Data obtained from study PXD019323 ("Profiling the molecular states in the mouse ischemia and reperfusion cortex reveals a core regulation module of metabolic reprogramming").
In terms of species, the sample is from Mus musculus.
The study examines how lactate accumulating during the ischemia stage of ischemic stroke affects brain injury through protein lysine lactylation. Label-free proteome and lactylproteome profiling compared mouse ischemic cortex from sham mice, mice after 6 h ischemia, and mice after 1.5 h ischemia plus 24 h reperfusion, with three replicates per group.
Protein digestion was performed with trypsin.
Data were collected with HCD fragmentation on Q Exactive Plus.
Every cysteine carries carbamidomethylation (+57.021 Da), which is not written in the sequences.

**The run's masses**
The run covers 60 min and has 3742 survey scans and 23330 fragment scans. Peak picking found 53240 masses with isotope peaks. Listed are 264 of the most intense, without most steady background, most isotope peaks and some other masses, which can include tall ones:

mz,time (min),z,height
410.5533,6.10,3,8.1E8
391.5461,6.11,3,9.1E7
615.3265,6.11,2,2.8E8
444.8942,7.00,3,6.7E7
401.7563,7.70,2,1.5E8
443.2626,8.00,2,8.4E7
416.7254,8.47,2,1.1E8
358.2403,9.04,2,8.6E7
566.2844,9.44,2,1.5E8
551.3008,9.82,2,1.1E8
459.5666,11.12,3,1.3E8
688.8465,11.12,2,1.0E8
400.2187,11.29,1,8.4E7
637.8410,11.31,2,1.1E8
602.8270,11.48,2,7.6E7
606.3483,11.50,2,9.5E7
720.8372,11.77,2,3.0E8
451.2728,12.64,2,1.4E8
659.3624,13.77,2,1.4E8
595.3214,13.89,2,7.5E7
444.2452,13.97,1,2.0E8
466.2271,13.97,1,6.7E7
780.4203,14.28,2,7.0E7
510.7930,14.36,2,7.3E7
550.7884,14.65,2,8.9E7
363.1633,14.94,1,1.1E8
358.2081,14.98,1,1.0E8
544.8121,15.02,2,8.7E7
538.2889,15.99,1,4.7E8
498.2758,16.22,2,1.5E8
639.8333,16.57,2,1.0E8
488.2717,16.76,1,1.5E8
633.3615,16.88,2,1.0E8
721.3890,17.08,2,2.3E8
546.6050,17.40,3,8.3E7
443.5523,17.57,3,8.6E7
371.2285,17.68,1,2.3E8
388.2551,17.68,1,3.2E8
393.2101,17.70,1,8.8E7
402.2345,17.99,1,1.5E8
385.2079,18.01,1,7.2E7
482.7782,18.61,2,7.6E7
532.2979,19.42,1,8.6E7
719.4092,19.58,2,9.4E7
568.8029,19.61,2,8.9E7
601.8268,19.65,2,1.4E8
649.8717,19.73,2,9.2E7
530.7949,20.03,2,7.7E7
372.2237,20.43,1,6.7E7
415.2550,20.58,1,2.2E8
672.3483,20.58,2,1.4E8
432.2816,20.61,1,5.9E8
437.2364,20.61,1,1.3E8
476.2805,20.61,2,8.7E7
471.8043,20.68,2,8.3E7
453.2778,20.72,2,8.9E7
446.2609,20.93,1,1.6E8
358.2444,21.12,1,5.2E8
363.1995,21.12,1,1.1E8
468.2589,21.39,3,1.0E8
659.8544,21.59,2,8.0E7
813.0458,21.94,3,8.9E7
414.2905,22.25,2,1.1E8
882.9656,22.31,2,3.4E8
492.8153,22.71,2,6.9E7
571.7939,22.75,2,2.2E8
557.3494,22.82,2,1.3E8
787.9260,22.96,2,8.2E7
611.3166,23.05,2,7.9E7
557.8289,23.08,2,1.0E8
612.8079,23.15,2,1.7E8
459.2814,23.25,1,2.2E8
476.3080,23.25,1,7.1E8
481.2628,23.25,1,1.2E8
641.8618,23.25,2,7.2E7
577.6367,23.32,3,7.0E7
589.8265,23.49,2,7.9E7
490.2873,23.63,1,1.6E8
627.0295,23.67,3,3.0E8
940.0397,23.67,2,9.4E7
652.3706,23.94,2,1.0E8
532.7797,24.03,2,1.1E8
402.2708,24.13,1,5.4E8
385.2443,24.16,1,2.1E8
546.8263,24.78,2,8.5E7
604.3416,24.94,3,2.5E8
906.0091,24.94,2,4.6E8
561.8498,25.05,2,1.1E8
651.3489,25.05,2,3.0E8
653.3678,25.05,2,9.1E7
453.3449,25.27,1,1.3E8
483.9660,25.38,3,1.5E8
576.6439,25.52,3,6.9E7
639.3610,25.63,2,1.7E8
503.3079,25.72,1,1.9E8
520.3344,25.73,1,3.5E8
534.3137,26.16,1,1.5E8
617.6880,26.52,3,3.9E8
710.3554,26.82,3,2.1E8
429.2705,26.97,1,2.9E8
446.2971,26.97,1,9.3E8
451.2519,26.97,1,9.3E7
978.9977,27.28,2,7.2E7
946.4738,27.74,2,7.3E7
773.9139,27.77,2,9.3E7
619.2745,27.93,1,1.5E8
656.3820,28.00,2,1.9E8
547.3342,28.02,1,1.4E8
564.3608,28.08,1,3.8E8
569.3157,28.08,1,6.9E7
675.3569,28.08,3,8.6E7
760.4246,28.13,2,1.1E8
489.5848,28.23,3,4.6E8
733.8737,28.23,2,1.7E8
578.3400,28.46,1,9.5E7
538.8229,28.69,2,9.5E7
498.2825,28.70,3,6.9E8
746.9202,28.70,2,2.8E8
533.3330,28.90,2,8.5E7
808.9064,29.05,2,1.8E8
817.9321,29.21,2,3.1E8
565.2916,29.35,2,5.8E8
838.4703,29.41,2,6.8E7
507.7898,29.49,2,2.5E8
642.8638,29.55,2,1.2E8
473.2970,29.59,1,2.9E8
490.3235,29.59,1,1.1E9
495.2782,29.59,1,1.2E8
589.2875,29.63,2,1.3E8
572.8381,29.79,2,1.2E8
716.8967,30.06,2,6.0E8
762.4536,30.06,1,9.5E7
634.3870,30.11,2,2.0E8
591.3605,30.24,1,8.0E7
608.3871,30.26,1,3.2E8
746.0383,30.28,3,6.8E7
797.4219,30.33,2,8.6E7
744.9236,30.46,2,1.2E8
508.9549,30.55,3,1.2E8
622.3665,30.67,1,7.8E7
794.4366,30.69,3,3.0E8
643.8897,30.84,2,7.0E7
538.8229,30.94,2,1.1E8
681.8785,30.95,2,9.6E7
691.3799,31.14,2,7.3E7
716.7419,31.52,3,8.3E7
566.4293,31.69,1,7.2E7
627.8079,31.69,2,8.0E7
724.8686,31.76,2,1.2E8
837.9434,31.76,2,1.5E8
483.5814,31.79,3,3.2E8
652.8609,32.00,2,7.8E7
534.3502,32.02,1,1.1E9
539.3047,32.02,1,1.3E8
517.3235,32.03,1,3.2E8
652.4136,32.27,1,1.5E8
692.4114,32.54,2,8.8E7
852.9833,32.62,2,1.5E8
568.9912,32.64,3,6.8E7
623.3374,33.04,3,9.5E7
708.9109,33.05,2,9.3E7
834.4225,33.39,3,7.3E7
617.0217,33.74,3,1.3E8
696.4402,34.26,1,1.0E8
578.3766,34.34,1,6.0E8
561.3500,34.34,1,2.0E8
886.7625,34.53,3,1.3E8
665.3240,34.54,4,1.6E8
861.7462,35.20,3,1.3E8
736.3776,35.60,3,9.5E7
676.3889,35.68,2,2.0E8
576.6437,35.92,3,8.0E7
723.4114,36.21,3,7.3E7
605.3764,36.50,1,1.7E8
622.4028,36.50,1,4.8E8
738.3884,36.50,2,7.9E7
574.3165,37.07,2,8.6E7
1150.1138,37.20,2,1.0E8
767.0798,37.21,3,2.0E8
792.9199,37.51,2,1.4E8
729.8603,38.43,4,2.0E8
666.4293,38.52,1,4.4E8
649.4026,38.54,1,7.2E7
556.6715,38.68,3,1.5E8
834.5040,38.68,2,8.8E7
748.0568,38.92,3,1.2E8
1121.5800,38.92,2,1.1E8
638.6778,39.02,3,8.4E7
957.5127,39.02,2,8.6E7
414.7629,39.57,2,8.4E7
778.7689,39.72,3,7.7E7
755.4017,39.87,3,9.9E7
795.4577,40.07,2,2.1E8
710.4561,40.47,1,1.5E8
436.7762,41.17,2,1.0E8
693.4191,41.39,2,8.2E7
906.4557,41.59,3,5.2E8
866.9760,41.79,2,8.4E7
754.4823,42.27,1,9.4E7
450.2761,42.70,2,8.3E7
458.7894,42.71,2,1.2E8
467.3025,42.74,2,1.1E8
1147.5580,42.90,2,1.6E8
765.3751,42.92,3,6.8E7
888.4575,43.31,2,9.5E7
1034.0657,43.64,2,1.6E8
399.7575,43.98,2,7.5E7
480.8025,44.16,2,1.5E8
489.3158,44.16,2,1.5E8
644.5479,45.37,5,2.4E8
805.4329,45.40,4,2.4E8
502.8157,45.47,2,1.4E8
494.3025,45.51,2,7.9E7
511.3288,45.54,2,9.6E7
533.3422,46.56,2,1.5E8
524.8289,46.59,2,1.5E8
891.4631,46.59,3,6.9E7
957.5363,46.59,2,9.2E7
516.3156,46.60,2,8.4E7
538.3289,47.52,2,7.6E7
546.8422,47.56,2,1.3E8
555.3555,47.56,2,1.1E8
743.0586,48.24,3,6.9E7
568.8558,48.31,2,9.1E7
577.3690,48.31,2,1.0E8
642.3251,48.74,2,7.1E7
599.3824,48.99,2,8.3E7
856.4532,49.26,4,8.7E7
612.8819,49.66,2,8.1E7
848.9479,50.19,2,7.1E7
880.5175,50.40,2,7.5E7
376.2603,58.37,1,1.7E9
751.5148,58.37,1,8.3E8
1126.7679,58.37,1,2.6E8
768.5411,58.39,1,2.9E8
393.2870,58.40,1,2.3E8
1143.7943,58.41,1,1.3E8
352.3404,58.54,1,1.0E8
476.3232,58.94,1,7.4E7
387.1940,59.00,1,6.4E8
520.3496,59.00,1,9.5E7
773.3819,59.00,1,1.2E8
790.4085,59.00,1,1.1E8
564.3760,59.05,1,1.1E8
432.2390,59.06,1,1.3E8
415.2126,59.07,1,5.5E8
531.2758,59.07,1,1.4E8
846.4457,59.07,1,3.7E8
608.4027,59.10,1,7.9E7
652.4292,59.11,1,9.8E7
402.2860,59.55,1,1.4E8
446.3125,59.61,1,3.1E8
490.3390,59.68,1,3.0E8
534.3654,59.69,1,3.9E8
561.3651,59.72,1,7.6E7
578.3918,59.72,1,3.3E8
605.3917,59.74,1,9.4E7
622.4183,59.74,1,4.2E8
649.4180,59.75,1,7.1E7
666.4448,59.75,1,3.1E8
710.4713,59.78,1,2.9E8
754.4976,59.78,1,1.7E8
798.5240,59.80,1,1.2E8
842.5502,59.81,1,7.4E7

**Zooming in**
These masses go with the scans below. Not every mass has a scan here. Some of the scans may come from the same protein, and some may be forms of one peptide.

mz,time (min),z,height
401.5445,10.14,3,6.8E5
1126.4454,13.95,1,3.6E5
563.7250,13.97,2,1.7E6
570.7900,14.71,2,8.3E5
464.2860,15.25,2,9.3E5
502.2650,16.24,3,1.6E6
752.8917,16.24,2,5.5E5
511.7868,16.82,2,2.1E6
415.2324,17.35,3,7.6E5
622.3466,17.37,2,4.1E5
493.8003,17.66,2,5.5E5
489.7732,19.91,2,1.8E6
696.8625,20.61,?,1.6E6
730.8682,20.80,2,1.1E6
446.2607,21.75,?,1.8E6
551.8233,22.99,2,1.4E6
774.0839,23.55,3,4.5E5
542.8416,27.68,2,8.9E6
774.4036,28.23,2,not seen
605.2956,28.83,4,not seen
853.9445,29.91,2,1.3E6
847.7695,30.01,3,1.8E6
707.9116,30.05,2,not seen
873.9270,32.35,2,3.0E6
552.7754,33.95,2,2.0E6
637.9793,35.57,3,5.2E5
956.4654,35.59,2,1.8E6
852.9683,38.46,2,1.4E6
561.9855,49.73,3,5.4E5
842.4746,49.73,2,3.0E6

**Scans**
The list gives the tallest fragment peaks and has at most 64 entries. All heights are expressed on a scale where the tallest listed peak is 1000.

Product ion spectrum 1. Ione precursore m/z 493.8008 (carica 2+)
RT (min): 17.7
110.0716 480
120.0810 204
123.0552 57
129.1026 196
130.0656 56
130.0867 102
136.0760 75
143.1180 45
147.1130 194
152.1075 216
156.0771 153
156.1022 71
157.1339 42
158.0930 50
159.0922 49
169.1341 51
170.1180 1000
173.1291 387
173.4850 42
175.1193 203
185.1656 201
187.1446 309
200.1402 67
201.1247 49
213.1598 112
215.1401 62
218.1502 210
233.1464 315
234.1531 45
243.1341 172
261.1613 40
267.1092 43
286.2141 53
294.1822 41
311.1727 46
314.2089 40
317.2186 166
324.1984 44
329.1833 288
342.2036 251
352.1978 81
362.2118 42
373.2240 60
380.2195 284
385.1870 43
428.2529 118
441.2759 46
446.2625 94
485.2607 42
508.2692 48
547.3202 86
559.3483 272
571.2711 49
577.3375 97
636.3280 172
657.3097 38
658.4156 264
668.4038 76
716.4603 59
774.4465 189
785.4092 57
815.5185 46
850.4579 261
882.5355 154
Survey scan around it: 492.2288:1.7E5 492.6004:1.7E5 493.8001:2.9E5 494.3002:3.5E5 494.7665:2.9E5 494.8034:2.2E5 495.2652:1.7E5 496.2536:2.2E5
Leading candidate: NK(hib)VLEVAK - 90%
Protein: Protein disulfide-isomerase A4 (Pdia4, P08003)
Peaks accounted for:
* 147.1130 = y1
* 218.1502 = y2
* 317.2186 = y3
* 446.2625 = y4
* 559.3483 = y5
* 658.4156 = y6
* 329.1833 = b2
* 428.2529 = b3
* 129.1026 = y1-H2O
* 130.0867 = y1-NH3
* 200.1402 = y2-H2O
* 201.1247 = y2-NH3
* 311.1727 = b2-H2O
* 342.2036 = internal VLE
* 441.2759 = internal VLEV

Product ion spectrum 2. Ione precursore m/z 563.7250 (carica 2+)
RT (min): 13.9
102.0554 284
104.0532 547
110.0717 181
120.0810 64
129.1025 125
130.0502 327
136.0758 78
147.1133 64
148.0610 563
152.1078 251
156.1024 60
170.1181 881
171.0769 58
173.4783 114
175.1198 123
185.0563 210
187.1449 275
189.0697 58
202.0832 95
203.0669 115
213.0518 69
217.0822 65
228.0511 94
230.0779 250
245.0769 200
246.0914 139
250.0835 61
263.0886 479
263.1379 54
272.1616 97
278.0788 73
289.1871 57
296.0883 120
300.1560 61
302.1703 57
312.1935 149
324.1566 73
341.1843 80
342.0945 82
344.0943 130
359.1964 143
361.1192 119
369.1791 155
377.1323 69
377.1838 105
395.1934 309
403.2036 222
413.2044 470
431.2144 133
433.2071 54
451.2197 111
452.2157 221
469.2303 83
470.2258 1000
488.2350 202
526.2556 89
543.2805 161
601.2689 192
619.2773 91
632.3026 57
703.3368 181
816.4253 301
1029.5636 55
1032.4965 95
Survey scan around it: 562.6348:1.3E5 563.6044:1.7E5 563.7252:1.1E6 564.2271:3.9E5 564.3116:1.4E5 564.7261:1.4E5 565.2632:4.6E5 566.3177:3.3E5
Leading candidate: ESK(hib)GMMNDE - 90%
Protein: Leukocyte surface antigen CD47 (Cd47, A0A2R8W6P0)
Peaks accounted for:
* 148.0610 = y1
* 263.0886 = y2
* 377.1323 = y3
* 217.0822 = b2
* 431.2144 = b3
* 488.2350 = b4
* 619.2773 = b5
* 130.0502 = y1-H2O
* 245.0769 = y2-H2O
* 413.2044 = b3-H2O
* 470.2258 = b4-H2O
* 601.2689 = b5-H2O
* 102.0554 = a1
* 189.0697 = internal GM
* 202.0832 = internal ND-CO
* 230.0779 = internal ND
* 246.0914 = internal MN
* 272.1616 = internal K(hib)G
* 302.1703 = internal SK(hib)
* 341.1843 = internal SK(hib)G-H2O
* 359.1964 = internal SK(hib)G
* 361.1192 = internal MND
* 403.2036 = internal K(hib)GM
* 104.0532 = M immonium

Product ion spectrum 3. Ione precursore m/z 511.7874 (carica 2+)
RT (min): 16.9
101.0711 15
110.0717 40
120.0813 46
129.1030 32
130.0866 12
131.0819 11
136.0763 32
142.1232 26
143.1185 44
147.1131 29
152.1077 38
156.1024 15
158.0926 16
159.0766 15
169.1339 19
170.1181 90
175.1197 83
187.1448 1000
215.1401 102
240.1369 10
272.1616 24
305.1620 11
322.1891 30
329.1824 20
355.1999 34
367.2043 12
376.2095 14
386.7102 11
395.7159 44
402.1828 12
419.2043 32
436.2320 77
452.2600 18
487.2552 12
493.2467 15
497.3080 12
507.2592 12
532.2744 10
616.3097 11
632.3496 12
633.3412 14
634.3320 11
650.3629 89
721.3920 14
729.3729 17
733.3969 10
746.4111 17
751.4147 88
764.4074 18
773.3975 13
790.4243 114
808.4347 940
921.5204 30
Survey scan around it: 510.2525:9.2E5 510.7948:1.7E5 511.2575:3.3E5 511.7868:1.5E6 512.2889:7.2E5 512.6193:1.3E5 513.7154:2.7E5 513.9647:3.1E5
Leading candidate: TLGTK(hib)NFR - 90%
Protein: Actin-related protein 10 (Actr10, Q9QZB7)
Peaks accounted for:
* 175.1197 = y1
* 322.1891 = y2
* 436.2320 = y3
* 650.3629 = y4
* 751.4147 = y5
* 376.2095 = y5++
* 808.4347 = y6
* 921.5204 = y7
* 215.1401 = b2
* 272.1616 = b3
* 158.0926 = y1-NH3
* 305.1620 = y2-NH3
* 419.2043 = y3-NH3
* 632.3496 = y4-H2O
* 633.3412 = y4-NH3
* 733.3969 = y5-H2O
* 367.2043 = y5-H2O++
* 790.4243 = y6-H2O
* 395.7159 = y6-H2O++
* 452.2600 = y7-H2O++
* 355.1999 = b4-H2O
* 187.1448 = a2
* 131.0819 = internal GT-CO
* 159.0766 = internal GT
* 329.1824 = internal K(hib)N
* 487.2552 = internal GTK(hib)N
* 120.0813 = F immonium

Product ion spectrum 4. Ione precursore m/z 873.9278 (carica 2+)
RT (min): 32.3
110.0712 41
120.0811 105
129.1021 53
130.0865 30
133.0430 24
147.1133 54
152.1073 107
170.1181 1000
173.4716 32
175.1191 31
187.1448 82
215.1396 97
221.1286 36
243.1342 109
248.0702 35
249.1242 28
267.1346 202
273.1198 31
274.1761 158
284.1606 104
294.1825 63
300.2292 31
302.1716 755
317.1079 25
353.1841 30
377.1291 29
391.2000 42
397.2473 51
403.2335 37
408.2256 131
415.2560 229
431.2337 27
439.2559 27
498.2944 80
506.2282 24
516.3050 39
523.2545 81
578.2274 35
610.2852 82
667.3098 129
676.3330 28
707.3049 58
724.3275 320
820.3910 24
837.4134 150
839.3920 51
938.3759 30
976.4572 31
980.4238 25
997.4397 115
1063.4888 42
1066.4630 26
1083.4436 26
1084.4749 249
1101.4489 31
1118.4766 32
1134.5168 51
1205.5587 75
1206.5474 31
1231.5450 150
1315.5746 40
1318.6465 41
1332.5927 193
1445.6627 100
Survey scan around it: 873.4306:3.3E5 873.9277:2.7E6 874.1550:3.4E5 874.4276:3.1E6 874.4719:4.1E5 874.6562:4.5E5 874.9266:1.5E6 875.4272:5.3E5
Leading candidate: SK(hib)LTFSCLGGSDNFK - 90%
Protein: Prostaglandin E synthase 3 (Ptges3, Q9R0Q7)
Peaks accounted for:
* 147.1133 = y1
* 294.1825 = y2
* 408.2256 = y3
* 523.2545 = y4
* 610.2852 = y5
* 667.3098 = y6
* 724.3275 = y7
* 837.4134 = y8
* 997.4397 = y9
* 1084.4749 = y10
* 1231.5450 = y11
* 1332.5927 = y12
* 302.1716 = b2
* 415.2560 = b3
* 516.3050 = b4
* 129.1021 = y1-H2O
* 130.0865 = y1-NH3
* 391.2000 = y3-NH3
* 506.2282 = y4-NH3
* 707.3049 = y7-NH3
* 820.3910 = y8-NH3
* 980.4238 = y9-NH3
* 1066.4630 = y10-H2O
* 1315.5746 = y12-NH3
* 284.1606 = b2-H2O
* 397.2473 = b3-H2O
* 498.2944 = b4-H2O
* 274.1761 = a2
* 187.1448 = internal LT-CO
* 215.1396 = internal LT
* 221.1286 = internal TF-CO
* 248.0702 = internal SC
* 249.1242 = internal TF
* 317.1079 = internal SDN
* 120.0811 = F immonium
* 133.0430 = C(cam) immonium

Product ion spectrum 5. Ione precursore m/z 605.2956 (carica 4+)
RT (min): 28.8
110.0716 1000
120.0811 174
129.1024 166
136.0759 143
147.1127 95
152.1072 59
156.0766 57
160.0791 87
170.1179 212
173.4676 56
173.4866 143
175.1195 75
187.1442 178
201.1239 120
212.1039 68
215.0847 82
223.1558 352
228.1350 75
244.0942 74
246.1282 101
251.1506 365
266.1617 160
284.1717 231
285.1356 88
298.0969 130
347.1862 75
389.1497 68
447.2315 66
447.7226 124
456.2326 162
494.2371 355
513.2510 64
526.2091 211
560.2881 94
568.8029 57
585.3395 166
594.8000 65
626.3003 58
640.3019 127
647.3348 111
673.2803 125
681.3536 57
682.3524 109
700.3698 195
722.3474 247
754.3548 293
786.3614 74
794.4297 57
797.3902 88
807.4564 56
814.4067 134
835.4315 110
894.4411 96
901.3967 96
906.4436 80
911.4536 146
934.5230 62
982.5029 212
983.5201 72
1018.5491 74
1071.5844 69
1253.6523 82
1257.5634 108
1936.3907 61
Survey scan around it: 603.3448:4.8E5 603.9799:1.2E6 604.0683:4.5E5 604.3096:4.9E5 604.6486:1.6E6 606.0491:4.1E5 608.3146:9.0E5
Leading candidate: HLNEIDLFHCIDPNDSK(hib)HK - 85%
Protein: Prostaglandin E synthase 3 (Ptges3, Q9R0Q7)
Peaks accounted for:
* 147.1127 = y1
* 284.1717 = y2
* 585.3395 = y4
* 700.3698 = y5
* 814.4067 = y6
* 911.4536 = y7
* 456.2326 = y7++
* 251.1506 = b2
* 494.2371 = b4
* 722.3474 = b6
* 835.4315 = b7
* 982.5029 = b8
* 560.2881 = b9++
* 640.3019 = b10++
* 754.3548 = b12++
* 129.1024 = y1-H2O
* 266.1617 = y2-H2O
* 682.3524 = y5-H2O
* 894.4411 = y7-NH3
* 447.2315 = y7-H2O++
* 447.7226 = y7-NH3++
* 347.1862 = b3-H2O
* 223.1558 = a2
* 212.1039 = internal PN
* 228.1350 = internal LN
* 244.0942 = internal NE
* 285.1356 = internal FH
* 298.0969 = internal HC
* 389.1497 = internal CID
* 526.2091 = internal HCID
* 110.0716 = H immonium
* 120.0811 = F immonium

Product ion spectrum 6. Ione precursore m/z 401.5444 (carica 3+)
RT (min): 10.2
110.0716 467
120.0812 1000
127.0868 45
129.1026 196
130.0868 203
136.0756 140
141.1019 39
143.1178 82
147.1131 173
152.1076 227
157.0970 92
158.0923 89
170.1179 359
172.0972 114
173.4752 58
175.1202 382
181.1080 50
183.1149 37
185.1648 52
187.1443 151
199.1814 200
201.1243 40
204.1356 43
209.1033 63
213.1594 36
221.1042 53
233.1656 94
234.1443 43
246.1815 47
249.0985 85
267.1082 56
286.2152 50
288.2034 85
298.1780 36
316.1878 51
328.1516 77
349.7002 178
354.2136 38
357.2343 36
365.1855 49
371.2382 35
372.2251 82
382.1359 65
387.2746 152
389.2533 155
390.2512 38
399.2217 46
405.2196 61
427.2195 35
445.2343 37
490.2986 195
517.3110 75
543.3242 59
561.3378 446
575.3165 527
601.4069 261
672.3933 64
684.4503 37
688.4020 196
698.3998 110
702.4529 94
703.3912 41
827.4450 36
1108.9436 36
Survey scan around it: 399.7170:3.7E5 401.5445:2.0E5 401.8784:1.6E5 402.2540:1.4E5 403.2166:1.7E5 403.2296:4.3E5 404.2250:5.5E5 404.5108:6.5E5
Leading candidate: FIDEHATK(hib)R - 90%
Protein: Protein disulfide-isomerase A4 (Pdia4, P08003)
Peaks accounted for:
* 175.1202 = y1
* 389.2533 = y2
* 490.2986 = y3
* 561.3378 = y4
* 698.3998 = y5
* 349.7002 = y5++
* 827.4450 = y6
* 158.0923 = y1-NH3
* 372.2251 = y2-NH3
* 543.3242 = y4-H2O
* 405.2196 = y6-H2O++
* 233.1656 = a2
* 181.1080 = internal HA-CO
* 209.1033 = internal HA
* 249.0985 = internal EH-H2O
* 267.1082 = internal EH
* 298.1780 = internal TK(hib)-H2O
* 316.1878 = internal TK(hib)
* 382.1359 = internal DEH
* 110.0716 = H immonium
* 120.0812 = F immonium

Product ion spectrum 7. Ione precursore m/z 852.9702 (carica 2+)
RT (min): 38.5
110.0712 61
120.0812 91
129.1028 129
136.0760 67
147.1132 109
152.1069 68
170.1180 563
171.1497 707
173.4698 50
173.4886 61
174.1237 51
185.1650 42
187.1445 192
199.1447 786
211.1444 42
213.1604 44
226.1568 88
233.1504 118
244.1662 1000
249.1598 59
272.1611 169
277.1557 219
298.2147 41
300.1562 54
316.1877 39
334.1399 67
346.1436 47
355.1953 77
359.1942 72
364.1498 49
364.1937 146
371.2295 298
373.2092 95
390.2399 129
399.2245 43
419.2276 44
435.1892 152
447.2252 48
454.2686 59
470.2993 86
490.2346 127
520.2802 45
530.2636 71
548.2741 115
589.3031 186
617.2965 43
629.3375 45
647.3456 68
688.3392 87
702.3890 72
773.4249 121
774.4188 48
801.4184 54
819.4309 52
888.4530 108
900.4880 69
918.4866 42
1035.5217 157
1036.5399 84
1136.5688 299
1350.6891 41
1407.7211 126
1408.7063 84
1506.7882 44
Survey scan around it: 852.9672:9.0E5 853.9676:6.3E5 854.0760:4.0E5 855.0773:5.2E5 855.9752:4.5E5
Leading candidate: VVVGK(hib)TFDAIVMDPK - 90%
Protein: Protein disulfide-isomerase A4 (Pdia4, P08003)
Peaks accounted for:
* 147.1132 = y1
* 244.1662 = y2
* 359.1942 = y3
* 490.2346 = y4
* 589.3031 = y5
* 702.3890 = y6
* 773.4249 = y7
* 888.4530 = y8
* 1035.5217 = y9
* 1136.5688 = y10
* 1350.6891 = y11
* 1407.7211 = y12
* 1506.7882 = y13
* 199.1447 = b2
* 298.2147 = b3
* 129.1028 = y1-H2O
* 226.1568 = y2-H2O
* 171.1497 = a2
* 185.1650 = internal IV-CO
* 213.1604 = internal IV
* 272.1611 = internal GK(hib)
* 300.1562 = internal DAI
* 316.1877 = internal K(hib)T
* 334.1399 = internal FDA
* 346.1436 = internal VMD
* 364.1498 = internal TFD
* 371.2295 = internal VGK(hib)
* 373.2092 = internal GK(hib)T
* 399.2245 = internal DAIV
* 435.1892 = internal TFDA
* 447.2252 = internal FDAI
* 470.2993 = internal VVGK(hib)
* 520.2802 = internal GK(hib)TF
* 120.0812 = F immonium

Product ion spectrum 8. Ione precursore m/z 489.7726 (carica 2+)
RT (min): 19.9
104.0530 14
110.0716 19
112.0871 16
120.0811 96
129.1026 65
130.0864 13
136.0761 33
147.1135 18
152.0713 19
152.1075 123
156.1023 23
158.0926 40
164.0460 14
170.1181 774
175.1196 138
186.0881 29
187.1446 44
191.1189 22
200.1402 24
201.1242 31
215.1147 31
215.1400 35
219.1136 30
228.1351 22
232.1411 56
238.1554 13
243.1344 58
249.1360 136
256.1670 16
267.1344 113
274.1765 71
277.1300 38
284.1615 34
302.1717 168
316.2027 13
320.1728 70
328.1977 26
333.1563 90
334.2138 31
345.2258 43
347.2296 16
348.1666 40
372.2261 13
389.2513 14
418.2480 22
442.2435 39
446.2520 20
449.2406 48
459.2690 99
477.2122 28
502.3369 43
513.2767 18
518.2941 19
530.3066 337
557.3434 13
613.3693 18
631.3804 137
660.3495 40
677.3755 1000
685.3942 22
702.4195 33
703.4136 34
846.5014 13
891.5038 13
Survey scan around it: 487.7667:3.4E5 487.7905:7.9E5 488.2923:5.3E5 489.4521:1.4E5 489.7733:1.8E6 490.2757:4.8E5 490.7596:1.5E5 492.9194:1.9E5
Leading candidate: SK(hib)FANLGR - 90%
Protein: Phosphatase and actin regulator 1 (Phactr1, Q2M3X8)
Peaks accounted for:
* 175.1196 = y1
* 232.1411 = y2
* 345.2258 = y3
* 459.2690 = y4
* 530.3066 = y5
* 677.3755 = y6
* 891.5038 = y7
* 302.1717 = b2
* 449.2406 = b3
* 158.0926 = y1-NH3
* 215.1147 = y2-NH3
* 328.1977 = y3-NH3
* 442.2435 = y4-NH3
* 513.2767 = y5-NH3
* 660.3495 = y6-NH3
* 284.1615 = b2-H2O
* 274.1765 = a2
* 186.0881 = internal AN
* 191.1189 = internal FA-CO
* 200.1402 = internal NL-CO
* 219.1136 = internal FA
* 228.1351 = internal NL
* 333.1563 = internal FAN
* 112.0871 = R-NH3 immonium
* 120.0811 = F immonium

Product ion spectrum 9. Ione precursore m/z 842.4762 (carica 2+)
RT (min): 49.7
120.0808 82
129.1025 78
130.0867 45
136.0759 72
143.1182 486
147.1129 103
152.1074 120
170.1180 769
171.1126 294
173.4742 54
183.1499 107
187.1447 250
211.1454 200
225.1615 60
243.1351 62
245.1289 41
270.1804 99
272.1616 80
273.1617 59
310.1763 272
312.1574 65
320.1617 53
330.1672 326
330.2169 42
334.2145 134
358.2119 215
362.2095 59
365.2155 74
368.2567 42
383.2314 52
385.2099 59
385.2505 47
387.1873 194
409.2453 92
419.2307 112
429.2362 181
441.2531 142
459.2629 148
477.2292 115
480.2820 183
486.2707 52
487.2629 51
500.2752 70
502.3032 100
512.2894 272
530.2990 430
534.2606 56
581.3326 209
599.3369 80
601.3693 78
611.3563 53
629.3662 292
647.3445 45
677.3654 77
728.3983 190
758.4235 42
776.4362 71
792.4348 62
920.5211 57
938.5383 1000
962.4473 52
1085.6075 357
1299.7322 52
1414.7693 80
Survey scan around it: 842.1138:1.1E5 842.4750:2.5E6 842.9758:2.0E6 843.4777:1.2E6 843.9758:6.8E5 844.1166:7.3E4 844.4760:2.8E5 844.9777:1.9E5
Leading candidate: GLVDK(hib)FPLFTAVYK - 90%
Protein: Glycerol-3-phosphate dehydrogenase [NAD(+)], cytoplasmic (Gpd1, P13707)
Peaks accounted for:
* 147.1129 = y1
* 310.1763 = y2
* 409.2453 = y3
* 480.2820 = y4
* 581.3326 = y5
* 728.3983 = y6
* 938.5383 = y8
* 1085.6075 = y9
* 1299.7322 = y10
* 1414.7693 = y11
* 171.1126 = b2
* 270.1804 = b3
* 385.2099 = b4
* 599.3369 = b5
* 129.1025 = y1-H2O
* 130.0867 = y1-NH3
* 920.5211 = y8-H2O
* 143.1182 = a2
* 183.1499 = internal PL-CO
* 211.1454 = internal PL
* 245.1289 = internal FP
* 272.1616 = internal TAV
* 320.1617 = internal FTA
* 330.1672 = internal DK(hib)
* 334.2145 = internal K(hib)F-CO
* 358.2119 = internal FPL
* 362.2095 = internal K(hib)F
* 419.2307 = internal FTAV
* 429.2362 = internal VDK(hib)
* 459.2629 = internal K(hib)FP
* 530.2990 = internal PLFTA
* 629.3662 = internal PLFTAV
* 120.0808 = F immonium
* 136.0759 = Y immonium

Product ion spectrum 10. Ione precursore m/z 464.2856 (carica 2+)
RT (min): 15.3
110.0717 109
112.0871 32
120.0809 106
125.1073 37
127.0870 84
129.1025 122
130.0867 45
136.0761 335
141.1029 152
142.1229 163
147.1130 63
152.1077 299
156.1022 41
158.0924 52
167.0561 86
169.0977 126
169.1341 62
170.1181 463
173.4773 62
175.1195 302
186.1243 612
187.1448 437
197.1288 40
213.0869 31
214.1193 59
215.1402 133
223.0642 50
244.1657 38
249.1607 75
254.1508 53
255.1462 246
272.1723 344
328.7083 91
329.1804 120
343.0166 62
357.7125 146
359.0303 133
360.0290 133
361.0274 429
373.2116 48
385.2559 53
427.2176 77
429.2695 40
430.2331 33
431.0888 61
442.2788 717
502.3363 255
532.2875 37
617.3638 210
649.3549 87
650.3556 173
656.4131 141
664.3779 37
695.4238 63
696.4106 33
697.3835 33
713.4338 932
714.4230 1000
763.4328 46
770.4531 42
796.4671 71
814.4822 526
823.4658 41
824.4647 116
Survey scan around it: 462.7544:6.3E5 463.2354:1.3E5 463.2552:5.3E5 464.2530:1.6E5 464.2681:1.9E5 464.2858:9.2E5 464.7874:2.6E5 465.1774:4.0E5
Leading candidate: LTGK(hib)GIPR - 90%
Protein: DnaJ homolog subfamily A member 3, mitochondrial (Dnaja3, Q99M87)
Peaks accounted for:
* 175.1195 = y1
* 272.1723 = y2
* 385.2559 = y3
* 442.2788 = y4
* 656.4131 = y5
* 713.4338 = y6
* 814.4822 = y7
* 215.1402 = b2
* 328.7083 = b6++
* 158.0924 = y1-NH3
* 255.1462 = y2-NH3
* 696.4106 = y6-NH3
* 796.4671 = y7-H2O
* 197.1288 = b2-H2O
* 254.1508 = b3-H2O
* 187.1448 = a2
* 244.1657 = a3
* 373.2116 = internal TGK(hib)
* 430.2331 = internal TGK(hib)G
* 112.0871 = R-NH3 immonium

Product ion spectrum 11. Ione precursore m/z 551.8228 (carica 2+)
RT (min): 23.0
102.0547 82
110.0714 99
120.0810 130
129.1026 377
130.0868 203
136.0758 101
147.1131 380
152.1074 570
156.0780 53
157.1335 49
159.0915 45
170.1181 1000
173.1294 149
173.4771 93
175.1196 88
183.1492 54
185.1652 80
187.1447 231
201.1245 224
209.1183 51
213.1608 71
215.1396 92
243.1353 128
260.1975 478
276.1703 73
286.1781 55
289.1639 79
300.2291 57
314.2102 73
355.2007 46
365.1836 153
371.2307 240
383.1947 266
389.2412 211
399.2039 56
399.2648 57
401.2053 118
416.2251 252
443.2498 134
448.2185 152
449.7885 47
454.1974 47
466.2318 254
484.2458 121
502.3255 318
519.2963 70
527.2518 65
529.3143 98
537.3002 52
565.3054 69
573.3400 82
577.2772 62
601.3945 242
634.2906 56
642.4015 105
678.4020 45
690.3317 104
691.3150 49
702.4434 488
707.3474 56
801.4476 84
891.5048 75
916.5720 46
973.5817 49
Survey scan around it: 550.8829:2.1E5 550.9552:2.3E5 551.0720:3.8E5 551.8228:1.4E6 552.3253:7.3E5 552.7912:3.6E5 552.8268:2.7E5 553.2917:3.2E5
Leading candidate: EGK(hib)TVIELK - 90%
Protein: Leukocyte surface antigen CD47 (Cd47, A0A2R8W6P0)
Peaks accounted for:
* 147.1131 = y1
* 260.1975 = y2
* 389.2412 = y3
* 502.3255 = y4
* 601.3945 = y5
* 702.4434 = y6
* 916.5720 = y7
* 401.2053 = b3
* 129.1026 = y1-H2O
* 130.0868 = y1-NH3
* 371.2307 = y3-H2O
* 449.7885 = y7-H2O++
* 383.1947 = b3-H2O
* 484.2458 = b4-H2O
* 102.0547 = a1
* 314.2102 = internal TVI
* 443.2498 = internal TVIE

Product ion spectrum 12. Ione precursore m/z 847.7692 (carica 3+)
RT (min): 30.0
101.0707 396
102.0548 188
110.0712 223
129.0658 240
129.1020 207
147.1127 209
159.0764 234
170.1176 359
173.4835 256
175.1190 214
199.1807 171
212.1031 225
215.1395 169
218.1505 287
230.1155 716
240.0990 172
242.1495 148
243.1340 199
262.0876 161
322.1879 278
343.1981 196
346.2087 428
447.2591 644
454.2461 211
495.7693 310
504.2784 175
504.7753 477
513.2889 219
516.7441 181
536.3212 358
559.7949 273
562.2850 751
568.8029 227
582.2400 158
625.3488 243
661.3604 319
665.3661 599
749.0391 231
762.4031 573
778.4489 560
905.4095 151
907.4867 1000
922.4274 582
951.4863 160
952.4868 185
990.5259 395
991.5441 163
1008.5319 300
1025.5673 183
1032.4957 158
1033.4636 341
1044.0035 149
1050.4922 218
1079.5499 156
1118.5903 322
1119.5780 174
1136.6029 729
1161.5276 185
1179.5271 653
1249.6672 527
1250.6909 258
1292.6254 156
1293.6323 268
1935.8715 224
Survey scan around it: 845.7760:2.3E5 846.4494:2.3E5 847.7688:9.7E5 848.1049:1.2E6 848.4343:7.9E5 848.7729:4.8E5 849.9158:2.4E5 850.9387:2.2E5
Leading candidate: ALHK(hib)ELETQLLEQCTVDTGAAK - 90%
Protein: Actin-related protein 10 (Actr10, Q9QZB7)
Peaks accounted for:
* 147.1127 = y1
* 218.1505 = y2
* 346.2087 = y4
* 447.2591 = y5
* 562.2850 = y6
* 661.3604 = y7
* 762.4031 = y8
* 922.4274 = y9
* 1050.4922 = y10
* 1179.5271 = y11
* 1292.6254 = y12
* 322.1879 = b3
* 536.3212 = b4
* 665.3661 = b5
* 778.4489 = b6
* 907.4867 = b7
* 454.2461 = b7++
* 1008.5319 = b8
* 504.7753 = b8++
* 1136.6029 = b9
* 568.8029 = b9++
* 1249.6672 = b10
* 625.3488 = b10++
* 990.5259 = b16++
* 129.1020 = y1-H2O
* 905.4095 = y9-NH3
* 1032.4957 = y10-H2O
* 1033.4636 = y10-NH3
* 516.7441 = y10-H2O++
* 1161.5276 = y11-H2O
* 495.7693 = b8-H2O++
* 1118.5903 = b9-H2O
* 1119.5780 = b9-NH3
* 559.7949 = b9-H2O++
* 129.0658 = internal GA
* 159.0764 = internal TG
* 212.1031 = internal TQ-H2O
* 215.1395 = internal EL-CO
* 230.1155 = internal TQ
* 242.1495 = internal QL
* 243.1340 = internal EL
* 262.0876 = internal CT
* 343.1981 = internal TQL
* 101.0707 = Q immonium
* 102.0548 = E immonium
* 110.0712 = H immonium

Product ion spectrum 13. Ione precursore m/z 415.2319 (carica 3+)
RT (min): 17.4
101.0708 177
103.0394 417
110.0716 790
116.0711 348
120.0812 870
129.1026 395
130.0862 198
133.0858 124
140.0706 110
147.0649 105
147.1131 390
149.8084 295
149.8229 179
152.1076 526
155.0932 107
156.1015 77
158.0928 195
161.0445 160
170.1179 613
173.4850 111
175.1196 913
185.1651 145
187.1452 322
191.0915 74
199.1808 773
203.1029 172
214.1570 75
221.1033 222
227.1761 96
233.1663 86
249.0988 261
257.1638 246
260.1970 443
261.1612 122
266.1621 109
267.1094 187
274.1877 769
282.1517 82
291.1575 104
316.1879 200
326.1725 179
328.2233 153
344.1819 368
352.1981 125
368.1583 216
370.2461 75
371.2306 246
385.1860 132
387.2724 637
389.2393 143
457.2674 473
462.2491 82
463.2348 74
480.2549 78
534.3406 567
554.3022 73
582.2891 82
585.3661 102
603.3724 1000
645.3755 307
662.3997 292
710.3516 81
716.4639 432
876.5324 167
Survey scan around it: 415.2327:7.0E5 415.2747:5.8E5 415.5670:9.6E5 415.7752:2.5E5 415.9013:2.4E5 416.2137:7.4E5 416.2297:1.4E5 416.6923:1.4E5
Leading candidate: TEHK(hib)QFLVR - 90%
Protein: Serine/threonine-protein phosphatase 2A 56 kDa regulatory subunit beta isoform (Ppp2r5b, Q6PD28)
Peaks accounted for:
* 175.1196 = y1
* 274.1877 = y2
* 387.2724 = y3
* 534.3406 = y4
* 662.3997 = y5
* 876.5324 = y6
* 368.1583 = b3
* 582.2891 = b4
* 710.3516 = b5
* 158.0928 = y1-NH3
* 257.1638 = y2-NH3
* 370.2461 = y3-NH3
* 645.3755 = y5-NH3
* 203.1029 = a2
* 480.2549 = internal HK(hib)Q
* 101.0708 = Q immonium
* 110.0716 = H immonium
* 120.0812 = F immonium

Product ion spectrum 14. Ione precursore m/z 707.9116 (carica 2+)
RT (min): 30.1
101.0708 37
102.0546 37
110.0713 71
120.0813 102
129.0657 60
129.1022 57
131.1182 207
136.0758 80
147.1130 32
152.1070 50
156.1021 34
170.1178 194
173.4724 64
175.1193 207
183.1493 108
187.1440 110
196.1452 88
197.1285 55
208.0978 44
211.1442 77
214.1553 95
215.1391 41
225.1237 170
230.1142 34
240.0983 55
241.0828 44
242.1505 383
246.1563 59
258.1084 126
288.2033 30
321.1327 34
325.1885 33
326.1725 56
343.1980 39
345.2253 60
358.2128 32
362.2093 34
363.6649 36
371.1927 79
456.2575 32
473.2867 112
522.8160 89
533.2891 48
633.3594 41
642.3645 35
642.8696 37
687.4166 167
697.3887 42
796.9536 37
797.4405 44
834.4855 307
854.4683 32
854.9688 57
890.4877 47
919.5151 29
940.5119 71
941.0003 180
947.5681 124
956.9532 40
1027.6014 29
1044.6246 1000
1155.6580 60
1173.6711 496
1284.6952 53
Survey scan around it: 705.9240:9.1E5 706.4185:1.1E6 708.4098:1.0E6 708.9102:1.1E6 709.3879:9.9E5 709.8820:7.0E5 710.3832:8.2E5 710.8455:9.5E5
Leading candidate: IQEPLFK(hib)QVAR - 90%
Protein: Serine/threonine-protein phosphatase 2A 56 kDa regulatory subunit beta isoform (Ppp2r5b, Q6PD28)
Peaks accounted for:
* 175.1193 = y1
* 246.1563 = y2
* 345.2253 = y3
* 473.2867 = y4
* 687.4166 = y5
* 834.4855 = y6
* 947.5681 = y7
* 1044.6246 = y8
* 522.8160 = y8++
* 1173.6711 = y9
* 242.1505 = b2
* 371.1927 = b3
* 456.2575 = y4-NH3
* 1027.6014 = y8-NH3
* 1155.6580 = y9-H2O
* 1284.6952 = y10-NH3
* 642.3645 = y10-H2O++
* 225.1237 = b2-NH3
* 214.1553 = a2
* 343.1980 = a3
* 183.1493 = internal PL-CO
* 211.1442 = internal PL
* 230.1142 = internal QE-CO
* 240.0983 = internal QE-H2O
* 258.1084 = internal QE
* 358.2128 = internal PLF
* 362.2093 = internal FK(hib)
* 101.0708 = Q immonium
* 102.0546 = E immonium
* 120.0813 = F immonium
* 642.8696 = y10-H2O++ isotope

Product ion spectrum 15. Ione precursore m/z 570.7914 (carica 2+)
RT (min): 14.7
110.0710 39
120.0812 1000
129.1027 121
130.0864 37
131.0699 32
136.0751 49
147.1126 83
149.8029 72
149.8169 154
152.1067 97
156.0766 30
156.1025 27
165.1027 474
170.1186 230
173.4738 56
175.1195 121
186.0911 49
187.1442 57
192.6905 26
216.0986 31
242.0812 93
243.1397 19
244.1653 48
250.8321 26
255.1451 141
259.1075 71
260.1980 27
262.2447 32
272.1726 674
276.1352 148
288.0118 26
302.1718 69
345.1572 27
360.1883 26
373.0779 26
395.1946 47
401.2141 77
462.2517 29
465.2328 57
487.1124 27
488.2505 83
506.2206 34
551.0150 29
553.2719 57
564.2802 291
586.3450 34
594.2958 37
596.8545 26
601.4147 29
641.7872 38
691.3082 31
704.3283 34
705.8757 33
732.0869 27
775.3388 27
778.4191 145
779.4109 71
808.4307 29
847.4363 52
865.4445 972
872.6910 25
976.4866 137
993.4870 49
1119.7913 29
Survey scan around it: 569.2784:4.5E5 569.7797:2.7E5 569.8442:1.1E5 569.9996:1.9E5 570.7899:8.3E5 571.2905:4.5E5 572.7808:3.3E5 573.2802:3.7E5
Leading candidate: FQSK(hib)YEPR - 90%
Protein: Protein disulfide-isomerase A4 (Pdia4, P08003)
Peaks accounted for:
* 175.1195 = y1
* 272.1726 = y2
* 401.2141 = y3
* 564.2802 = y4
* 778.4191 = y5
* 865.4445 = y6
* 276.1352 = b2
* 255.1451 = y2-NH3
* 847.4363 = y6-H2O
* 488.2505 = y7-H2O++
* 259.1075 = b2-NH3
* 345.1572 = b3-H2O
* 216.0986 = internal QS
* 302.1718 = internal SK(hib)
* 465.2328 = internal SK(hib)Y
* 120.0812 = F immonium
* 136.0751 = Y immonium

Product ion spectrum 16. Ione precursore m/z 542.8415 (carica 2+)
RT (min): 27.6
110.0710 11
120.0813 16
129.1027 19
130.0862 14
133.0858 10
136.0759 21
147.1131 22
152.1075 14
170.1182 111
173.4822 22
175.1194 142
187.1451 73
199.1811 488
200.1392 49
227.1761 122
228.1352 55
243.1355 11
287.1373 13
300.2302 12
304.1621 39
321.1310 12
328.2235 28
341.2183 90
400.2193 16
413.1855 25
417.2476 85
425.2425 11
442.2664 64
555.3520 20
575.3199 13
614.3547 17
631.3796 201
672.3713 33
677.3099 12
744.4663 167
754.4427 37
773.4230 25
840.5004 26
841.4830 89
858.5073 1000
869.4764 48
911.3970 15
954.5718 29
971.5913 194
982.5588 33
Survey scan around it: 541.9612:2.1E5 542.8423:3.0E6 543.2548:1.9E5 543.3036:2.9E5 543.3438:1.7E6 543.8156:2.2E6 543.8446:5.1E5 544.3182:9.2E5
Leading candidate: IINLK(hib)LER - 90%
Protein: Sodium channel regulatory subunit beta-2 (Scn2b, Q56A07)
Peaks accounted for:
* 175.1194 = y1
* 304.1621 = y2
* 417.2476 = y3
* 631.3796 = y4
* 744.4663 = y5
* 858.5073 = y6
* 971.5913 = y7
* 227.1761 = b2
* 341.2183 = b3
* 287.1373 = y2-NH3
* 400.2193 = y3-NH3
* 614.3547 = y4-NH3
* 840.5004 = y6-H2O
* 841.4830 = y6-NH3
* 954.5718 = y7-NH3
* 199.1811 = a2
* 200.1392 = internal IN-CO
* 228.1352 = internal IN
* 243.1355 = internal LE
* 300.2302 = internal LK(hib)-CO
* 328.2235 = internal LK(hib)
* 442.2664 = internal NLK(hib)
* 555.3520 = internal INLK(hib)

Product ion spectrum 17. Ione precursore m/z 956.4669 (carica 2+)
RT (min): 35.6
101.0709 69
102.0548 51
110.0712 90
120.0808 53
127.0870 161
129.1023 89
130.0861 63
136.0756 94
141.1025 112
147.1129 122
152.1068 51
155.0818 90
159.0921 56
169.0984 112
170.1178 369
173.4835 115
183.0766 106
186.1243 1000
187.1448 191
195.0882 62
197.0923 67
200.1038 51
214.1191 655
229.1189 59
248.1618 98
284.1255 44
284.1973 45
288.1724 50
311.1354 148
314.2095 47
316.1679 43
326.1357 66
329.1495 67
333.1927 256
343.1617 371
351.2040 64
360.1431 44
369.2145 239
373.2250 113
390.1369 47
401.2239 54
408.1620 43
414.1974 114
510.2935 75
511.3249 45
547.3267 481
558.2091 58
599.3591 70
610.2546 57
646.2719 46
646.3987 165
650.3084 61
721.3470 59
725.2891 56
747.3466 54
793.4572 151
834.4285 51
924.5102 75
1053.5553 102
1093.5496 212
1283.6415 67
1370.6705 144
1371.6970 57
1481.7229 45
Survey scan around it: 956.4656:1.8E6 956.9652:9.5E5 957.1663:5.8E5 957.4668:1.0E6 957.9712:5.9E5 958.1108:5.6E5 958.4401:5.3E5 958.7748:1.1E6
Leading candidate: NVEAQSTEEMFVK(hib)WK - 90%
Protein: Leukocyte surface antigen CD47 (Cd47, A0A2R8W6P0)
Peaks accounted for:
* 147.1129 = y1
* 333.1927 = y2
* 547.3267 = y3
* 646.3987 = y4
* 793.4572 = y5
* 924.5102 = y6
* 1053.5553 = y7
* 1283.6415 = y9
* 1370.6705 = y10
* 214.1191 = b2
* 343.1617 = b3
* 414.1974 = b4
* 129.1023 = y1-H2O
* 130.0861 = y1-NH3
* 316.1679 = y2-NH3
* 1481.7229 = y11-NH3
* 197.0923 = b2-NH3
* 326.1357 = b3-NH3
* 186.1243 = a2
* 200.1038 = internal AQ
* 229.1189 = internal VE
* 314.2095 = internal VK(hib)
* 360.1431 = internal TEE
* 390.1369 = internal EEM
* 408.1620 = internal EMF
* 101.0709 = Q immonium
* 102.0548 = E immonium
* 120.0808 = F immonium
* 159.0921 = W immonium

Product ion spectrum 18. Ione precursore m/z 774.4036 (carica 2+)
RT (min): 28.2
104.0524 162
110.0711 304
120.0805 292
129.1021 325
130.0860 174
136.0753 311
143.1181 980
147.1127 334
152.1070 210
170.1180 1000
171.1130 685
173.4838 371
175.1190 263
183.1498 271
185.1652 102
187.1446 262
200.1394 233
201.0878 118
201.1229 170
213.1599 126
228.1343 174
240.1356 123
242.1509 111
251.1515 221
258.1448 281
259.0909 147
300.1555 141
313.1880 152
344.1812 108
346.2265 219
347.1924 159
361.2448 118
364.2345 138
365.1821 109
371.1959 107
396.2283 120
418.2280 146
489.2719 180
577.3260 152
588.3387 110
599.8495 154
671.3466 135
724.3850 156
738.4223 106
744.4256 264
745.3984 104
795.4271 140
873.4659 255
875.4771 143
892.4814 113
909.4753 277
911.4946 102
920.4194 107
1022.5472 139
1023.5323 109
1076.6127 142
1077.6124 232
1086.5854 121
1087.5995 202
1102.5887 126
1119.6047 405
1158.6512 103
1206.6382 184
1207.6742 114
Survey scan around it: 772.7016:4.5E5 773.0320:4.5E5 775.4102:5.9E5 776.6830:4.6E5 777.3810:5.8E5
Leading candidate: AVEEPLNAFK(hib)ESK - 90%
Protein: Leukocyte surface antigen CD47 (Cd47, A0A2R8W6P0)
Peaks accounted for:
* 147.1127 = y1
* 577.3260 = y4
* 724.3850 = y5
* 795.4271 = y6
* 909.4753 = y7
* 1022.5472 = y8
* 1119.6047 = y9
* 171.1130 = b2
* 300.1555 = b3
* 129.1021 = y1-H2O
* 130.0860 = y1-NH3
* 1102.5887 = y9-NH3
* 143.1181 = a2
* 120.0805 = F immonium

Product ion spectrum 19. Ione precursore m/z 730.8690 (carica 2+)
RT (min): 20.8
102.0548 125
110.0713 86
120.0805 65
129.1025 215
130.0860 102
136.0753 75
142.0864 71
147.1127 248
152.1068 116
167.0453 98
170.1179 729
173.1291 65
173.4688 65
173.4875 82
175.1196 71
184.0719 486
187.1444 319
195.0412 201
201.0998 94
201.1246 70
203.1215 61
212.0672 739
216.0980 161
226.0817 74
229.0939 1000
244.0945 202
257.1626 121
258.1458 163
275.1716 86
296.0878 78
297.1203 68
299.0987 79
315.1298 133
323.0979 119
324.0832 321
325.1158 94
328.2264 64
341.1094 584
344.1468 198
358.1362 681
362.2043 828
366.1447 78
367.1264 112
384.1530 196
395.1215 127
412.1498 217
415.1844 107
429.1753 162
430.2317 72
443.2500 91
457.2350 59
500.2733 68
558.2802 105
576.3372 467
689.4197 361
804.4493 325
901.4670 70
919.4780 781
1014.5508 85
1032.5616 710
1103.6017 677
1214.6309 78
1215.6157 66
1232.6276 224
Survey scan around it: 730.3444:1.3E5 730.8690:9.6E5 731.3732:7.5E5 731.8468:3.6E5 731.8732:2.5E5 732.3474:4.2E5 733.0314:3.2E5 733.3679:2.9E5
Leading candidate: NNEALDDLK(hib)SQK - 90%
Protein: Endoplasmic reticulum junction formation protein lunapark (Lnpk, Q7TQ95)
Peaks accounted for:
* 147.1127 = y1
* 275.1716 = y2
* 362.2043 = y3
* 576.3372 = y4
* 689.4197 = y5
* 804.4493 = y6
* 919.4780 = y7
* 1032.5616 = y8
* 1103.6017 = y9
* 1232.6276 = y10
* 229.0939 = b2
* 358.1362 = b3
* 429.1753 = b4
* 129.1025 = y1-H2O
* 130.0860 = y1-NH3
* 257.1626 = y2-H2O
* 258.1458 = y2-NH3
* 901.4670 = y7-H2O
* 1014.5508 = y8-H2O
* 1214.6309 = y10-H2O
* 1215.6157 = y10-NH3
* 212.0672 = b2-NH3
* 341.1094 = b3-NH3
* 412.1498 = b4-NH3
* 201.0998 = a2
* 216.0980 = internal SQ
* 226.0817 = internal NE-H2O
* 244.0945 = internal NE
* 297.1203 = internal NEA-H2O
* 315.1298 = internal NEA
* 328.2264 = internal LK(hib)
* 344.1468 = internal LDD
* 415.1844 = internal ALDD
* 430.2317 = internal K(hib)SQ
* 443.2500 = internal DLK(hib)
* 558.2802 = internal DDLK(hib)
* 102.0548 = E immonium

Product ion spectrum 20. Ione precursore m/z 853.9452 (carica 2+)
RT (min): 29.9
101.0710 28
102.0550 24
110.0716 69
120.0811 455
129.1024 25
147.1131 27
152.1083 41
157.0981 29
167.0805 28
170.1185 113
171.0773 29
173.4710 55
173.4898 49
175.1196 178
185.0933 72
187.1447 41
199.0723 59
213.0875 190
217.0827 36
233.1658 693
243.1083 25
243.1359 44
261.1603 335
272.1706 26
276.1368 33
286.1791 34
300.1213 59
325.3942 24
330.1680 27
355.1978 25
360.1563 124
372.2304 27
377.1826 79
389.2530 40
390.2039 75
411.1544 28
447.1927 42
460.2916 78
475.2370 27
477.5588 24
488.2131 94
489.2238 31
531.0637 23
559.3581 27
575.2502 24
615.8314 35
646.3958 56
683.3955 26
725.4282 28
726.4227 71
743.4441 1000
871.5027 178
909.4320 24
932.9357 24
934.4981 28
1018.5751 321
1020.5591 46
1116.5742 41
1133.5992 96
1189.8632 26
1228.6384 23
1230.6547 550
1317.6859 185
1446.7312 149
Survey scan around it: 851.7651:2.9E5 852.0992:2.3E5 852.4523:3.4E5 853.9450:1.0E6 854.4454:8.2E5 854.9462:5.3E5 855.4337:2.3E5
Leading candidate: FLESPDFQPSVAK(hib)R - 90%
Protein: Serine/threonine-protein phosphatase 2A 56 kDa regulatory subunit beta isoform (Ppp2r5b, Q6PD28)
Peaks accounted for:
* 175.1196 = y1
* 389.2530 = y2
* 460.2916 = y3
* 559.3581 = y4
* 646.3958 = y5
* 743.4441 = y6
* 871.5027 = y7
* 1018.5751 = y8
* 1133.5992 = y9
* 1230.6547 = y10
* 615.8314 = y10++
* 1317.6859 = y11
* 1446.7312 = y12
* 261.1603 = b2
* 390.2039 = b3
* 725.4282 = y6-H2O
* 726.4227 = y6-NH3
* 1116.5742 = y9-NH3
* 233.1658 = a2
* 157.0981 = internal SP-CO
* 167.0805 = internal SP-H2O
* 185.0933 = internal SP
* 199.0723 = internal ES-H2O
* 213.0875 = internal PD
* 217.0827 = internal ES
* 243.1359 = internal LE
* 276.1368 = internal FQ
* 286.1791 = internal AK(hib)
* 300.1213 = internal SPD
* 330.1680 = internal LES
* 355.1978 = internal PSVA
* 360.1563 = internal PDF
* 447.1927 = internal SPDF
* 488.2131 = internal PDFQ
* 101.0710 = Q immonium
* 102.0550 = E immonium
* 120.0811 = F immonium

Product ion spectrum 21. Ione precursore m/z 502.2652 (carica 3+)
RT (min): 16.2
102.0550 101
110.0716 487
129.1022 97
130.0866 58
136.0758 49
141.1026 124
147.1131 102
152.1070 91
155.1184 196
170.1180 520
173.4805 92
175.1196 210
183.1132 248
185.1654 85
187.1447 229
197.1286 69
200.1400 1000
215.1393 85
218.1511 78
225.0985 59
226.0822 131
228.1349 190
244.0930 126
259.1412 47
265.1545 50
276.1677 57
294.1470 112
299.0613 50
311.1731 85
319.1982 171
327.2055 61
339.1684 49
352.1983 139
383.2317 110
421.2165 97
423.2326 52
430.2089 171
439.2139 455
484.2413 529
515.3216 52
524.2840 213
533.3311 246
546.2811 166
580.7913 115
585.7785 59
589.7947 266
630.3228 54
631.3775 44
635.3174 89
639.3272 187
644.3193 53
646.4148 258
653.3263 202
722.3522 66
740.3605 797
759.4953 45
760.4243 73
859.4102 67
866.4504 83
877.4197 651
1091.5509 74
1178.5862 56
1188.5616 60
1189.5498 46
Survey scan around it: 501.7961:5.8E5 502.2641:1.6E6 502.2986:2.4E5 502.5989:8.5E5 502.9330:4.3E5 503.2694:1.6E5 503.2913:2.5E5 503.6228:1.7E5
Leading candidate: NLVSK(hib)HSETFTR - 90%
Protein: COP9 signalosome complex subunit 3 (Cops3, O88543)
Peaks accounted for:
* 175.1196 = y1
* 276.1677 = y2
* 423.2326 = y3
* 524.2840 = y4
* 653.3263 = y5
* 740.3605 = y6
* 877.4197 = y7
* 439.2139 = y7++
* 1091.5509 = y8
* 546.2811 = y8++
* 1178.5862 = y9
* 589.7947 = y9++
* 639.3272 = y10++
* 228.1349 = b2
* 327.2055 = b3
* 259.1412 = y2-NH3
* 635.3174 = y5-H2O
* 722.3522 = y6-H2O
* 859.4102 = y7-H2O
* 430.2089 = y7-H2O++
* 580.7913 = y9-H2O++
* 630.3228 = y10-H2O++
* 200.1400 = a2
* 225.0985 = internal HS
* 352.1983 = internal K(hib)H
* 102.0550 = E immonium
* 110.0716 = H immonium

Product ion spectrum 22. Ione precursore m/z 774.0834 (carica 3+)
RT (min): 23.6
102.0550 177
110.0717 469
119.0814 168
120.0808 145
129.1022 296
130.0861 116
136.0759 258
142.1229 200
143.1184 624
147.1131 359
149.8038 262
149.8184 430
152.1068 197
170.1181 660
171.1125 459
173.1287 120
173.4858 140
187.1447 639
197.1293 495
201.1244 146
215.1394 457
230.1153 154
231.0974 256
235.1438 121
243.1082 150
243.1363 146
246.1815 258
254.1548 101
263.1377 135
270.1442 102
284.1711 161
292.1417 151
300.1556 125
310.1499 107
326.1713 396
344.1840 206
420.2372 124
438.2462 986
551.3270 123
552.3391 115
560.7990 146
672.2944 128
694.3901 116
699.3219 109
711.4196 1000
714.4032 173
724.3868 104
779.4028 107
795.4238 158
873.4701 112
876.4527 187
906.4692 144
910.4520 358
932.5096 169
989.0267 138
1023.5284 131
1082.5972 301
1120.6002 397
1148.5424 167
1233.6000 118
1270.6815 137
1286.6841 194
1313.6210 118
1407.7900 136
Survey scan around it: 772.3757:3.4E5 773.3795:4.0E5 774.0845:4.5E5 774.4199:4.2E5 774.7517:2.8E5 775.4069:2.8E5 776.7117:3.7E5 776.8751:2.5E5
Leading candidate: LTEIINTQHENVK(hib)YLPGHK - 35%
Protein: Glycerol-3-phosphate dehydrogenase [NAD(+)], cytoplasmic (Gpd1, P13707), if the peptide is right
Peaks accounted for:
* 147.1131 = y1
* 284.1711 = y2
* 438.2462 = y4
* 551.3270 = y5
* 714.4032 = y6
* 1270.6815 = y10
* 989.0267 = y16++
* 215.1394 = b2
* 344.1840 = b3
* 129.1022 = y1-H2O
* 130.0861 = y1-NH3
* 420.2372 = y4-H2O
* 197.1293 = b2-H2O
* 326.1713 = b3-H2O
* 552.3391 = b5-H2O
* 795.4238 = b13-NH3++
* 876.4527 = b14-H2O++
* 187.1447 = a2
* 292.1417 = internal PGH
* 102.0550 = E immonium
* 110.0717 = H immonium
* 136.0759 = Y immonium

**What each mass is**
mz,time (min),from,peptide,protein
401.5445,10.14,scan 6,FIDEHATK(hib)R,Pdia4
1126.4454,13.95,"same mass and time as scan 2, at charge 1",ESK(hib)GMMNDE,Cd47
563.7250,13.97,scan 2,ESK(hib)GMMNDE,Cd47
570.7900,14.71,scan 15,FQSK(hib)YEPR,Pdia4
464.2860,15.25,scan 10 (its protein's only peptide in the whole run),LTGK(hib)GIPR,Dnaja3 (rests on one peptide)
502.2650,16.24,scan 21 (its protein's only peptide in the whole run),NLVSK(hib)HSETFTR,Cops3 (rests on one peptide)
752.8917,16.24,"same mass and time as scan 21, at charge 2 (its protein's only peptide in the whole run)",NLVSK(hib)HSETFTR,Cops3 (rests on one peptide)
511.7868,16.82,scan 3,TLGTK(hib)NFR,Actr10
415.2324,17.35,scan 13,TEHK(hib)QFLVR,Ppp2r5b
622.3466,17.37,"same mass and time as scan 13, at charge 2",TEHK(hib)QFLVR,Ppp2r5b
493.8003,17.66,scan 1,NK(hib)VLEVAK,Pdia4
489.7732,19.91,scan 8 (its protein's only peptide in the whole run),SK(hib)FANLGR,Phactr1 (rests on one peptide)
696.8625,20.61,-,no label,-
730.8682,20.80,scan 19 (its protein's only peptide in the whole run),NNEALDDLK(hib)SQK,Lnpk (rests on one peptide)
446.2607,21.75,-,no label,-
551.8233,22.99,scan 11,EGK(hib)TVIELK,Cd47
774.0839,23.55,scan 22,LTEIINTQHENVK(hib)YLPGHK (only a guess),"Gpd1, if the peptide is right"
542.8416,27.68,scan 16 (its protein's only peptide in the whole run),IINLK(hib)LER,Scn2b (rests on one peptide)
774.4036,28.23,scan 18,AVEEPLNAFK(hib)ESK,Cd47
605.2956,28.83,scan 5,HLNEIDLFHCIDPNDSK(hib)HK,Ptges3
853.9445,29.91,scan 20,FLESPDFQPSVAK(hib)R,Ppp2r5b
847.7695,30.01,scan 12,ALHK(hib)ELETQLLEQCTVDTGAAK,Actr10
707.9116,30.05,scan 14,IQEPLFK(hib)QVAR,Ppp2r5b
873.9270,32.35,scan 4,SK(hib)LTFSCLGGSDNFK,Ptges3
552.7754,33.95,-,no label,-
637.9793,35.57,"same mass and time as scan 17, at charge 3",NVEAQSTEEMFVK(hib)WK,Cd47
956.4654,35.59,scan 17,NVEAQSTEEMFVK(hib)WK,Cd47
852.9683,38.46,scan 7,VVVGK(hib)TFDAIVMDPK,Pdia4
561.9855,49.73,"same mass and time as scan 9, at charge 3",GLVDK(hib)FPLFTAVYK,Gpd1
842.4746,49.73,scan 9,GLVDK(hib)FPLFTAVYK,Gpd1

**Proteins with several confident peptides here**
- Scans 1, 6, 7 and 15: 4 peptides of Protein disulfide-isomerase A4 (Pdia4, P08003). These scans cover residues 356-363, 429-436, 522-536 and 623-631 of its 638 residues.
- Scans 2, 11, 17 and 18: 4 peptides of Leukocyte surface antigen CD47 (Cd47, A0A2R8W6P0). These scans cover residues 45-59, 120-128 and 324-342 of its 342 residues.
- Scans 3 and 12: 2 peptides of Actin-related protein 10 (Actr10, Q9QZB7). These scans cover residues 170-191 and 335-342 of its 417 residues.
- Scans 4 and 5: 2 peptides of Prostaglandin E synthase 3 (Ptges3, Q9R0Q7). These scans cover residues 34-67 of its 160 residues.
- Scans 13, 14 and 20: 3 peptides of Serine/threonine-protein phosphatase 2A 56 kDa regulatory subunit beta isoform (Ppp2r5b, Q6PD28). These scans cover residues 175-188, 272-280 and 354-364 of its 497 residues.